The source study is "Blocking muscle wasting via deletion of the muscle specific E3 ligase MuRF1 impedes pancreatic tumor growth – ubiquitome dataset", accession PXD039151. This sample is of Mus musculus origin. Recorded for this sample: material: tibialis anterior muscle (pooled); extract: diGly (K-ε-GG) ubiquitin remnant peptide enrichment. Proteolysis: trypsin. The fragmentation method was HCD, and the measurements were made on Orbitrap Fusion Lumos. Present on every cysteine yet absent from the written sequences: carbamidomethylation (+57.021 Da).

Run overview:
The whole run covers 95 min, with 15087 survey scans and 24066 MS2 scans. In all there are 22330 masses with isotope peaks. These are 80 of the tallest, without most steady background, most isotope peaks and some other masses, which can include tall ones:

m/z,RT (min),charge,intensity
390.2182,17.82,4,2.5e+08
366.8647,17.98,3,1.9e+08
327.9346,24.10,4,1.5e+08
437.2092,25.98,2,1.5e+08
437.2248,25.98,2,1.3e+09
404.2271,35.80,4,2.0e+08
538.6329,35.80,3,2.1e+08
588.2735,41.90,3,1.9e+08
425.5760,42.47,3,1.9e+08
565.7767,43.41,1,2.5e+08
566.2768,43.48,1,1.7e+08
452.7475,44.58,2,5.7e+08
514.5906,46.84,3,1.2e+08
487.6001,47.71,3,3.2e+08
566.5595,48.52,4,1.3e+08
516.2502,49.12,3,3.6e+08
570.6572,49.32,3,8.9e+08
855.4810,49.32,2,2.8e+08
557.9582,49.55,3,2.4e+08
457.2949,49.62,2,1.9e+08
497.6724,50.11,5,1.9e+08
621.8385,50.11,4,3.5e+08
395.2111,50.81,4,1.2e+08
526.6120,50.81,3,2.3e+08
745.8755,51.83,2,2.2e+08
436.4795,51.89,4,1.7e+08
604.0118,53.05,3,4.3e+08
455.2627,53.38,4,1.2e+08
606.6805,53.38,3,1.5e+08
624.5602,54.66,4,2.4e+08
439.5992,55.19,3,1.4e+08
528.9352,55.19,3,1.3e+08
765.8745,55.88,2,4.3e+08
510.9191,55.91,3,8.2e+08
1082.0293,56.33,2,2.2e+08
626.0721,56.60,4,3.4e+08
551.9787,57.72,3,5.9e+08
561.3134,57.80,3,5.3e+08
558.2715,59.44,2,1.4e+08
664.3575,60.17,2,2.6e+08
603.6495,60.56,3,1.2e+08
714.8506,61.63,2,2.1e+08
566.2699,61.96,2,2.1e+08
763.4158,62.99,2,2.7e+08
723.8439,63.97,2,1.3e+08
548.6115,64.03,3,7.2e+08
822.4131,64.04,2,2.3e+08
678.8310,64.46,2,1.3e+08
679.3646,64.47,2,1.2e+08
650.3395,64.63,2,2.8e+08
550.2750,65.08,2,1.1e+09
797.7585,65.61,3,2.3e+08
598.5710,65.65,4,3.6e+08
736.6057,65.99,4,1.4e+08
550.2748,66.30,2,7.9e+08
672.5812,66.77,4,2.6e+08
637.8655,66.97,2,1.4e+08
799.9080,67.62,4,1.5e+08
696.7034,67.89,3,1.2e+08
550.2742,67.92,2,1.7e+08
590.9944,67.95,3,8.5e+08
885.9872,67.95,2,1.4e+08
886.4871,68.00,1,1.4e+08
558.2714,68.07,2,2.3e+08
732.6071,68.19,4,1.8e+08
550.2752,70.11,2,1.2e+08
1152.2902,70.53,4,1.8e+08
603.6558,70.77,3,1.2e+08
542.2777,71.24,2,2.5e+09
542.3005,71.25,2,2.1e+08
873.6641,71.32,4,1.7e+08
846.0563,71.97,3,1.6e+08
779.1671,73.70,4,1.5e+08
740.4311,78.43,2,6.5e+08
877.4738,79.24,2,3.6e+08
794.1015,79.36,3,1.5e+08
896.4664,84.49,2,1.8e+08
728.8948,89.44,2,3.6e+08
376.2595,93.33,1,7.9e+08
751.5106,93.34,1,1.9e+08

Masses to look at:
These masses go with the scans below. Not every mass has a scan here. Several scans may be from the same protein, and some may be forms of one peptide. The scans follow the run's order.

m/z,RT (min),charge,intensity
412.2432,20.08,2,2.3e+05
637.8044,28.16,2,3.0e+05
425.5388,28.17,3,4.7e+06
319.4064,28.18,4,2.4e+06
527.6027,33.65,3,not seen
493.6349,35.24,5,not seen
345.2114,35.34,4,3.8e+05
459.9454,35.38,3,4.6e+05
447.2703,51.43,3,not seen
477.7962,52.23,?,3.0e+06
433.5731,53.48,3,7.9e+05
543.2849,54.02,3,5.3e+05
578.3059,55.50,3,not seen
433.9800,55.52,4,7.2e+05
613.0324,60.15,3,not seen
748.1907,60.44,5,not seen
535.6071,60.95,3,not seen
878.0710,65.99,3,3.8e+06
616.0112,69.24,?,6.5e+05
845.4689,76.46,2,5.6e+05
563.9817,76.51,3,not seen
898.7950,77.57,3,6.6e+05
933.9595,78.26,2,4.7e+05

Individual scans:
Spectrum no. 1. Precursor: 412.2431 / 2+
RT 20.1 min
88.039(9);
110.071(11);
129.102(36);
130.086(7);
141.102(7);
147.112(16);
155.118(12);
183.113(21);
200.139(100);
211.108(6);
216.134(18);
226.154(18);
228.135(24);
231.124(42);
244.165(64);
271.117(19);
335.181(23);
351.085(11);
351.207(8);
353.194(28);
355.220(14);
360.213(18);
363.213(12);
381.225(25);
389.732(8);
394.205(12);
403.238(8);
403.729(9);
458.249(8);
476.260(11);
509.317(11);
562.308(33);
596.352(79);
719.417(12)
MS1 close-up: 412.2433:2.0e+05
Suggested sequence: unidentified

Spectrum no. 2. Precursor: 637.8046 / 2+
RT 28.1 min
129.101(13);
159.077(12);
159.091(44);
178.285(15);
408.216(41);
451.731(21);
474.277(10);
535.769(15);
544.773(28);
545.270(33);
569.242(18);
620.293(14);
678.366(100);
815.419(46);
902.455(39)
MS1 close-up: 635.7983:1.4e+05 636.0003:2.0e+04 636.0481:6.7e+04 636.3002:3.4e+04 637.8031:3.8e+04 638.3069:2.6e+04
Suggested sequence: GEWSHGFK(gg)GR
Certainty: firm
Next best: none in contention
Ions assigned: 159.077 is a2; 159.091 is imm(W); 408.216 is y6^2; 451.731 is y7^2; 474.277 is y3; 535.769 is y8-18^2; 544.773 is y8^2; 545.270 is y8^2+i; 678.366 is y5; 815.419 is y6; 902.455 is y7

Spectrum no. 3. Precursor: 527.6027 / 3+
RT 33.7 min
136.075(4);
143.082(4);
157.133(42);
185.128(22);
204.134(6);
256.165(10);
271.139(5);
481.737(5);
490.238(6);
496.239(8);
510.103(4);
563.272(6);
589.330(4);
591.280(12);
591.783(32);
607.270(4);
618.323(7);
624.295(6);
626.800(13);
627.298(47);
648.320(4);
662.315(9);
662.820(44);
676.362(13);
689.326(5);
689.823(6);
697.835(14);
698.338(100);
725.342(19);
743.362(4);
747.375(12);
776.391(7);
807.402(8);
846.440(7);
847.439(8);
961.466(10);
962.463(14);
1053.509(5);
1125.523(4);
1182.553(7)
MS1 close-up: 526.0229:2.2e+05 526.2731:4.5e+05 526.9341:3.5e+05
Suggested sequence: ADVK(gg)GGTLTQYEGK
Certainty: good
Next best: none in contention
Ions assigned: 136.075 is imm(Y); 204.134 is y2; 490.238 is y9-17^2; 496.239 is y4; 607.270 is y5-17; 624.295 is y5; 648.320 is y11^2; 689.326 is b12^2; 689.823 is b12^2+i; 725.342 is y6; 743.362 is b7; 1053.509 is y10
Further peaks fit a co-eluting peptide: ALAAAGYDVEKNNSR, 3+, precursor 526.93. Ions: 185.128 is b2; 256.165 is b3; 618.323 is b7; 747.375 is y6; 846.440 is y7; 961.466 is y8

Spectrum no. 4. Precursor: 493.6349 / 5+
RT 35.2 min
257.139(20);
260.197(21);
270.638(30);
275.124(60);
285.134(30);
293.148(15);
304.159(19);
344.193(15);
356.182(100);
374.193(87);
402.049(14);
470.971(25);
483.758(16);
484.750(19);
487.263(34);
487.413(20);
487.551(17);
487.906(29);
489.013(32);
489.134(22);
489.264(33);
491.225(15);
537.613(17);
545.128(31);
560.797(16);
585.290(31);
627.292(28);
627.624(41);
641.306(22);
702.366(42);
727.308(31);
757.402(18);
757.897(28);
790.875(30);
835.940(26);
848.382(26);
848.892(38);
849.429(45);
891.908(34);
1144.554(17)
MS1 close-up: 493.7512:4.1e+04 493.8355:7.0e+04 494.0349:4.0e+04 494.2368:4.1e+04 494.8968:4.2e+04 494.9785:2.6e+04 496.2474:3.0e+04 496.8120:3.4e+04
Suggested sequence: HHVPNPSN(deam)GELHSQYHGYYVK
Certainty: good
Next best: none in contention
Ions assigned: 275.124 is b2; 293.148 is b5^2; 356.182 is b3-18; 374.193 is b3; 585.290 is b5; 627.292 is y16^3; 627.624 is y16^3+i; 641.306 is y10^2; 790.875 is y13^2; 848.382 is y14^2; 891.908 is y15^2; 1144.554 is y9

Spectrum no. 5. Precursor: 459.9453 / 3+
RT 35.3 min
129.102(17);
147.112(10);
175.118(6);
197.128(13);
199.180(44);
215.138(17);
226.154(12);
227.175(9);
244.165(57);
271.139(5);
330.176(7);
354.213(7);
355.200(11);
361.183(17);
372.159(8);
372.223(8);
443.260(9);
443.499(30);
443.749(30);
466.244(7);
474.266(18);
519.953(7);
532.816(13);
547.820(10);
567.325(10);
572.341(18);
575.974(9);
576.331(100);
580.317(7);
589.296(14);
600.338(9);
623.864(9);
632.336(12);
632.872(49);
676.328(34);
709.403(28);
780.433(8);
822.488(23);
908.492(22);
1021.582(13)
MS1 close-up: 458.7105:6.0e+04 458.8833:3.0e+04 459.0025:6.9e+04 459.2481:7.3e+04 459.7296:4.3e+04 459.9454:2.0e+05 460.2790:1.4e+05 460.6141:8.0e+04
Suggested sequence: ILSK(gg)LHTVQPK
Certainty: firm
Next best: none in contention
Ions assigned: 129.102 is y1-18; 147.112 is y1; 199.180 is a2; 226.154 is y2-18; 227.175 is b2; 244.165 is y2; 330.176 is int SK(gg); 354.213 is y3-18; 355.200 is y6^2; 372.223 is y3; 443.260 is int LSK(gg); 466.244 is int HTVQ; 532.816 is y8^2; 567.325 is y9-18^2; 572.341 is y5; 576.331 is y9^2; 580.317 is int SK(gg)LH; 623.864 is y10-18^2; 632.872 is y10^2; 709.403 is y6; 822.488 is y7

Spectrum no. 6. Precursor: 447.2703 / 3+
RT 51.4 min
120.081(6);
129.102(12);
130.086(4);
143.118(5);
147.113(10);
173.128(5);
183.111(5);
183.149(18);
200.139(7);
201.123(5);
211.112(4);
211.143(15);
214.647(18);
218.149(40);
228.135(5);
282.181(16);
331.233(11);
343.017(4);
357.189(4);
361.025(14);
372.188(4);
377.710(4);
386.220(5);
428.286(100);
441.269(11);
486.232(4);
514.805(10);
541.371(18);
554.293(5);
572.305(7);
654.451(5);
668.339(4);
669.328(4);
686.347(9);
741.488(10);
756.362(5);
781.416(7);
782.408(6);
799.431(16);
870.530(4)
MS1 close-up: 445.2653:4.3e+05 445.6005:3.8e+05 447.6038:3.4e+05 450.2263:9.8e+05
Suggested sequence: INK(gg)ESLLPIAK
Certainty: firm
Next best: none in contention
Ions assigned: 129.102 is y1-18; 130.086 is y1-17; 147.113 is y1; 183.149 is int LP-28; 200.139 is a2; 201.123 is y2-17; 211.143 is int LP; 214.647 is y4^2; 218.149 is y2; 228.135 is b2; 282.181 is int PIA; 331.233 is y3; 357.189 is int NK(gg); 372.188 is int K(gg)E; 428.286 is y4; 441.269 is prec-18^3; 486.232 is int NK(gg)E; 541.371 is y5; 572.305 is int K(gg)ESL; 654.451 is y6; 668.339 is b5-18; 686.347 is b5; 741.488 is y7; 781.416 is b6-18; 782.408 is b6-17; 799.431 is b6; 870.530 is y8

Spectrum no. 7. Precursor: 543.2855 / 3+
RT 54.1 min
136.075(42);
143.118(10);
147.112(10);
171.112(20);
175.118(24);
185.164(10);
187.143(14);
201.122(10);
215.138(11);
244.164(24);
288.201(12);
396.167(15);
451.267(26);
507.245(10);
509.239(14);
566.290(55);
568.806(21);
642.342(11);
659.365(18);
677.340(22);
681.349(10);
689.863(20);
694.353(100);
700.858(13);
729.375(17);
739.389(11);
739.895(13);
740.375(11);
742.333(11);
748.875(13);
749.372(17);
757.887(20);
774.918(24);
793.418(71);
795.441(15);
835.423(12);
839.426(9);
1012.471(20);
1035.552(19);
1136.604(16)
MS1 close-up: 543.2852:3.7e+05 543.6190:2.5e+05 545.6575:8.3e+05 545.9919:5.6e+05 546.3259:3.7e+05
Suggested sequence: LGSSFTK(gg)VQDYLR
Certainty: firm
Next best: none in contention
Ions assigned: 136.075 is imm(Y); 143.118 is a2; 171.112 is b2; 175.118 is y1; 288.201 is y2; 451.267 is y3; 566.290 is y4; 568.806 is y8^2; 642.342 is y9^2; 677.340 is y10-17^2; 694.353 is y5; 729.375 is y11^2; 748.875 is y12-18^2; 749.372 is y12-17^2; 757.887 is y12^2; 793.418 is y6; 835.423 is b7; 1035.552 is y7; 1136.604 is y8

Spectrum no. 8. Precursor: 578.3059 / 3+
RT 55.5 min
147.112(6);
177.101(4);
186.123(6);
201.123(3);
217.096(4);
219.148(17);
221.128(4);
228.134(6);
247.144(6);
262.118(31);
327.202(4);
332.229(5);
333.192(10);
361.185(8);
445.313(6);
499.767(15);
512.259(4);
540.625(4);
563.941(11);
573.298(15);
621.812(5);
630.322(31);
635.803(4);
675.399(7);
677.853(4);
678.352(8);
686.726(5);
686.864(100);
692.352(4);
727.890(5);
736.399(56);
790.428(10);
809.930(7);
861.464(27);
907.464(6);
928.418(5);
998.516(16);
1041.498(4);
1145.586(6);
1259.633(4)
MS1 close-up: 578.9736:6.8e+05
Suggested sequence: GGFVLNFHADTELGKK
Certainty: firm
Next best: none in contention
Ions assigned: 147.112 is y1; 186.123 is int GK; 219.148 is int FV-28; 228.134 is int LN; 247.144 is int FV; 262.118 is b3; 327.202 is int VLN; 332.229 is y3; 333.192 is a4; 361.185 is b4; 445.313 is y4; 499.767 is y9^2; 512.259 is int LNFH; 573.298 is y10^2; 621.812 is y11-17^2; 630.322 is y11^2; 635.803 is b12-18^2; 675.399 is y6; 677.853 is y12-18^2; 678.352 is y12-17^2; 686.864 is y12^2; 727.890 is y13-17^2; 736.399 is y13^2; 790.428 is y7; 809.930 is y14^2; 861.464 is y8; 998.516 is y9; 1145.586 is y10; 1259.633 is y11

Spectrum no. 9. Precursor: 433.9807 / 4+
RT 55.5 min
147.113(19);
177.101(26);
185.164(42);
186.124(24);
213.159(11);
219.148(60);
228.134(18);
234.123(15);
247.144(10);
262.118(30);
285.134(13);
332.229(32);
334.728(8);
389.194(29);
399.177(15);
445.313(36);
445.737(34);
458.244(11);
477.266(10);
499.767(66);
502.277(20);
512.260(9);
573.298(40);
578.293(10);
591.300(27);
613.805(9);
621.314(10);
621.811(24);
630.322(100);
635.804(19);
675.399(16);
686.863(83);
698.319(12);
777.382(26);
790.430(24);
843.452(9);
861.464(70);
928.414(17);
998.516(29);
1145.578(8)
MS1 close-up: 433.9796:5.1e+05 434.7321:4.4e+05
Same neutral mass as scan 8, at another charge and at about the same time. The peaks in common include scan 8's y7, y8, y9, y9^2, y10, y10^2, y11^2 and y12^2.
Suggested sequence: GGFVLNFHADTELGKK
Certainty: firm
Next best: none in contention
Ions assigned: 147.113 is y1; 185.164 is int VL-28; 186.124 is int GK; 213.159 is int VL; 219.148 is int FV-28; 228.134 is int LN; 234.123 is a3; 247.144 is int FV; 262.118 is b3; 285.134 is int FH; 332.229 is y3; 399.177 is int NFH; 445.313 is y4; 458.244 is y12^3; 499.767 is y9^2; 512.260 is int LNFH; 573.298 is y10^2; 621.314 is y11-18^2; 621.811 is y11-17^2; 630.322 is y11^2; 635.804 is b12-18^2; 675.399 is y6; 686.863 is y12^2; 790.430 is y7; 843.452 is y8-18; 861.464 is y8; 998.516 is y9; 1145.578 is y10

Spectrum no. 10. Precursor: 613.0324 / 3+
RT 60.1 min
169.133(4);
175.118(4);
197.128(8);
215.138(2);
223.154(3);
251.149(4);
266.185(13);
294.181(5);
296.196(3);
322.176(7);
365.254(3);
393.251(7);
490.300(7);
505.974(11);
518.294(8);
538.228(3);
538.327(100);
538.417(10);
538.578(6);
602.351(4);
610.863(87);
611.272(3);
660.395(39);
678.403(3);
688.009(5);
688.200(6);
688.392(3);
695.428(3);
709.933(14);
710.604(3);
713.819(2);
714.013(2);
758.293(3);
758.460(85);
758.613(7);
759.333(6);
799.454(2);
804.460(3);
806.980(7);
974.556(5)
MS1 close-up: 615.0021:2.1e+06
Suggested sequence: (pyro)-QLPPVVPVSK(gg)PGPLRR
Certainty: good
Next best: none in contention
Ions assigned: 175.118 is y1; 197.128 is a2; 294.181 is a3; 296.196 is int PVV; 322.176 is b3; 393.251 is int PPVV; 490.300 is a5; 505.974 is y13^3; 518.294 is b5; 538.327 is y14^3; 602.351 is y10-17^2; 610.863 is y10^2; 660.395 is y11^2; 678.403 is y6-17; 688.392 is b13-18^2; 695.428 is y6; 709.933 is y12^2; 758.460 is y13^2; 806.980 is y14^2

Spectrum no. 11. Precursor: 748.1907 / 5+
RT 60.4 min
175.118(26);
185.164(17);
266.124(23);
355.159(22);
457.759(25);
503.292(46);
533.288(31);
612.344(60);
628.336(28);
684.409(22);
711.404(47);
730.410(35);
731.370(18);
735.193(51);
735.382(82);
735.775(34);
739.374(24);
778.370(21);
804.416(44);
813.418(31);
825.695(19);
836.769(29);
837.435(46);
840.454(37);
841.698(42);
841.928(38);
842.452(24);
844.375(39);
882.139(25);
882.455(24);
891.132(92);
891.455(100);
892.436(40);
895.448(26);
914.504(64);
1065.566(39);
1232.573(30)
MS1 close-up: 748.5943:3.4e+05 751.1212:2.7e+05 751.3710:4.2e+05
Suggested sequence: RSEVVILFSAHSLPM(ox)SVVNRGDPYPQEVGATVHK selected as M+1
Certainty: speculative
Next best: RSEVVILFSAHSLPMSVVNRGDP(ox)YPQEVGATVHK selected as M+1 [speculative]; RSEVVILFSAHSLP(ox)MSVVNRGDPYPQEVGATVHK selected as M+1 [speculative]
Localization is not certain.
Ions assigned, assuming the first: 355.159 is int PQE; 533.288 is y10^2; 612.344 is y6; 684.409 is b6; 711.404 is y7; 735.193 is prec-64^5; 804.416 is b22^3; 836.769 is b23^3; 840.454 is y8; 842.452 is b15^2; 891.132 is b24^3; 1065.566 is y10

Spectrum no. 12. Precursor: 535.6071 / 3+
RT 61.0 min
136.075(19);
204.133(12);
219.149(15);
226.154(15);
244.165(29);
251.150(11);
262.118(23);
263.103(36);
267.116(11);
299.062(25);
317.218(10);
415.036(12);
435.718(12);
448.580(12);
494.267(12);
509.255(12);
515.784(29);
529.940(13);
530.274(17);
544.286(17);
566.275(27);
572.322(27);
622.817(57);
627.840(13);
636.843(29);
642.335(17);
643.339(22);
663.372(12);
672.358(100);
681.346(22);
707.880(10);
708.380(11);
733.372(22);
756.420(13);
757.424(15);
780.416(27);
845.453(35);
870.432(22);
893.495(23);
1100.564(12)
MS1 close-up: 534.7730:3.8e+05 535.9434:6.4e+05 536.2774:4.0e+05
Against scan 9, this peptide measures about 128.09 Da lighter. Shared peaks include that scan's b3. Shifted by that mass, divided by the ion's charge: that scan's y3 to 204.133 (y2 here), y4 to 317.218 (y3 here), y8 to 733.372 (y7 here), y9 to 870.432 (y8 here), y9^2 to 435.718 (y8^2 here).
Suggested sequence: GGFVLNFHADTELGK
Certainty: firm
Next best: none in contention
Ions assigned: 204.133 is y2; 262.118 is b3; 317.218 is y3; 435.718 is y8^2; 509.255 is y9^2; 566.275 is y10^2; 622.817 is y11^2; 672.358 is y12^2; 733.372 is y7; 870.432 is y8

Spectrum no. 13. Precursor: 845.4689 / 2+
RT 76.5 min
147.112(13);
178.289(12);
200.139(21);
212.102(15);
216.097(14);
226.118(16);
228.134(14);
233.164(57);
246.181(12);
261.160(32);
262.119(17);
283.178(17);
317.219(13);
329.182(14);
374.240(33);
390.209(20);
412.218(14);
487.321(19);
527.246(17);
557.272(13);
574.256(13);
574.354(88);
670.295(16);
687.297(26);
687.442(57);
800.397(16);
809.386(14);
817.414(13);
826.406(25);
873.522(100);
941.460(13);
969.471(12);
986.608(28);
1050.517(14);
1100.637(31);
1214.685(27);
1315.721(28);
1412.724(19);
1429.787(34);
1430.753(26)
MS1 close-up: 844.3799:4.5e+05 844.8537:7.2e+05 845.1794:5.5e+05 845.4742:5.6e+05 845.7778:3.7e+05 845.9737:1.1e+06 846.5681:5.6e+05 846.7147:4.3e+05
Suggested sequence: IFNTNNLWISLGAVK
Certainty: firm
Next best: none in contention
Ions assigned: 147.112 is y1; 200.139 is int NL-28; 216.097 is int NT; 228.134 is int NL; 233.164 is a2; 246.181 is y2; 261.160 is b2; 262.119 is int FN; 317.219 is y3; 329.182 is int SLGA; 374.240 is y4; 487.321 is y5; 574.354 is y6; 687.297 is b6-17; 687.442 is y7; 800.397 is b7-17; 817.414 is b7; 873.522 is y8; 986.608 is y9; 1100.637 is y10; 1214.685 is y11; 1315.721 is y12; 1429.787 is y13

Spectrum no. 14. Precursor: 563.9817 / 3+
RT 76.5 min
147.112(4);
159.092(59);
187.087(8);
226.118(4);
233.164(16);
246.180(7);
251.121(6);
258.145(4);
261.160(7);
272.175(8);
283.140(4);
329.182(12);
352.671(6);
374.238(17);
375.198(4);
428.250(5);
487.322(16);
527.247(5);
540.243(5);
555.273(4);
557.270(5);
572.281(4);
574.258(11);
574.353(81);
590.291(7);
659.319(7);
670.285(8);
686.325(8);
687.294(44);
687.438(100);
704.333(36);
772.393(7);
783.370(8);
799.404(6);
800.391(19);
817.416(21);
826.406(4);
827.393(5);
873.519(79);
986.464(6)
The same neutral mass as scan 13, in a different charge state and at about the same time. Shared peaks include that scan's b7, y1, y2, y4, y5, y6, y7 and y8.
Suggested sequence: IFNTNNLWISLGAVK
Certainty: firm
Next best: none in contention
Ions assigned: 147.112 is y1; 159.092 is imm(W); 233.164 is a2; 246.180 is y2; 258.145 is int SLG; 261.160 is b2; 329.182 is int SLGA; 374.238 is y4; 375.198 is b3; 487.322 is y5; 572.281 is b5-18; 574.353 is y6; 590.291 is b5; 686.325 is b6-18; 687.438 is y7; 704.333 is b6; 799.404 is b7-18; 800.391 is b7-17; 817.416 is b7; 873.519 is y8; 986.464 is b8-17

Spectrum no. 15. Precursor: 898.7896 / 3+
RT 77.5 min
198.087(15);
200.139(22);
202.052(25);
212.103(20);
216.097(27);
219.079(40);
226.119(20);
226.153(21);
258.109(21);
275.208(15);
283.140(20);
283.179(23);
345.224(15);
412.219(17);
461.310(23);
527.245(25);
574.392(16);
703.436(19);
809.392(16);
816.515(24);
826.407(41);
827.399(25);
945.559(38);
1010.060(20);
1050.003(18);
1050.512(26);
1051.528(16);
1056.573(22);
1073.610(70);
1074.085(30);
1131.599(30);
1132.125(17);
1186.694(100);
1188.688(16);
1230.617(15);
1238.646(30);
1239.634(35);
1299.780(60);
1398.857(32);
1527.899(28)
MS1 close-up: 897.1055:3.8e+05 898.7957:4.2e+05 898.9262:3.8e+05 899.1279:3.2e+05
Suggested sequence: AM(ox)SQDGASQFQEVILQELELSVKK
Certainty: firm
Next best: none in contention
Ions assigned: 198.087 is int SQ-18; 216.097 is int SQ; 219.079 is b2; 258.109 is int QE; 275.208 is y2; 461.310 is y4; 574.392 is y5; 703.436 is y6; 816.515 is y7; 945.559 is y8; 1056.573 is y9-17; 1073.610 is y9; 1186.694 is y10; 1238.646 is y22^2; 1299.780 is y11; 1398.857 is y12; 1527.899 is y13

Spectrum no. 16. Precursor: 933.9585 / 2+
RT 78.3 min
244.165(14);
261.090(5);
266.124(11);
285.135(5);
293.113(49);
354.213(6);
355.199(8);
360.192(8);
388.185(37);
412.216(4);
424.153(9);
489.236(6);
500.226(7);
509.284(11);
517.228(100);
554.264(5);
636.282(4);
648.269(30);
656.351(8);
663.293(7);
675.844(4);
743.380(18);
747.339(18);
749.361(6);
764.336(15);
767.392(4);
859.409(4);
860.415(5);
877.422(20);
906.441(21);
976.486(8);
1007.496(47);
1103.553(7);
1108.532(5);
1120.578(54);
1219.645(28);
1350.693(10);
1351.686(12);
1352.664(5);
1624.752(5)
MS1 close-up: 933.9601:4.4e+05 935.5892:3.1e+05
Suggested sequence: (pyro)-QLYEMVLTYSFHQPK
Certainty: firm
Next best: none in contention
Ions assigned: 244.165 is y2; 261.090 is int EM; 266.124 is int HQ; 285.135 is int FH; 293.113 is int YE; 354.213 is y3-18; 355.199 is y3-17; 360.192 is a3; 388.185 is b3; 424.153 is int YEM; 489.236 is a4; 500.226 is int SFHQ; 509.284 is y4; 517.228 is b4; 648.269 is b5; 656.351 is y5; 675.844 is y11^2; 743.380 is y6; 747.339 is b6; 860.415 is b7; 906.441 is y7; 1007.496 is y8; 1103.553 is y9-17; 1120.578 is y9; 1219.645 is y10; 1350.693 is y11; 1351.686 is y11+i

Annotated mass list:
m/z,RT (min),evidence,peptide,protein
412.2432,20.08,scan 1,unknown,-
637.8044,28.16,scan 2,GEWSHGFK(gg)GR,Jph1
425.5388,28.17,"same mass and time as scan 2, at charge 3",GEWSHGFK(gg)GR,Jph1
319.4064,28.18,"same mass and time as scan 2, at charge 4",GEWSHGFK(gg)GR,Jph1
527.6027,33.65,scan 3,ADVK(gg)GGTLTQYEGK,Ugp2
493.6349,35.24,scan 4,HHVPNPSN(deam)GELHSQYHGYYVK,Jph1
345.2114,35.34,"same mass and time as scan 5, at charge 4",ILSK(gg)LHTVQPK,Psmd4
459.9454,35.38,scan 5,ILSK(gg)LHTVQPK,Psmd4
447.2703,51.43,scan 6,INK(gg)ESLLPIAK,Ugp2
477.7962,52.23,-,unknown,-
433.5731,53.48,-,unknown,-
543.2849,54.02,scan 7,LGSSFTK(gg)VQDYLR,Ugp2
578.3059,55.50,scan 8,GGFVLNFHADTELGKK,Jph1
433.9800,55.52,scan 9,GGFVLNFHADTELGKK,Jph1
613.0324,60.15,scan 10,(pyro)-QLPPVVPVSK(gg)PGPLRR,Tcap
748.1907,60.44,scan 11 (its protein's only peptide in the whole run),RSEVVILFSAHSLPM(ox)SVVNRGDPYPQEVGATVHK selected as M+1 (only a guess),"Fech, if the peptide is right (rests on one peptide)"
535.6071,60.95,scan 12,GGFVLNFHADTELGK,Jph1
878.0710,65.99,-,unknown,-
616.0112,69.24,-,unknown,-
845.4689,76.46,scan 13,IFNTNNLWISLGAVK,Ugp2
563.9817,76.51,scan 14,IFNTNNLWISLGAVK,Ugp2
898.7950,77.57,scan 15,AM(ox)SQDGASQFQEVILQELELSVKK,Ugp2
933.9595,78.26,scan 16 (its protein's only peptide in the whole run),(pyro)-QLYEMVLTYSFHQPK,Tpp2 (rests on one peptide)

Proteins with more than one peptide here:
- Scans 2, 4, 8, 9 and 12: 4 peptides of Junctophilin-1 (Jph1, Q9ET80). These scans cover residues 84-93, 192-207 and 535-555 of its 660 residues.
- Scans 3, 6, 7, 13, 14 and 15: 5 peptides of UTP--glucose-1-phosphate uridylyltransferase (Ugp2, Q91ZJ5). These scans cover residues 11-34, 196-206, 288-301, 326-340 and 432-444 of its 508 residues.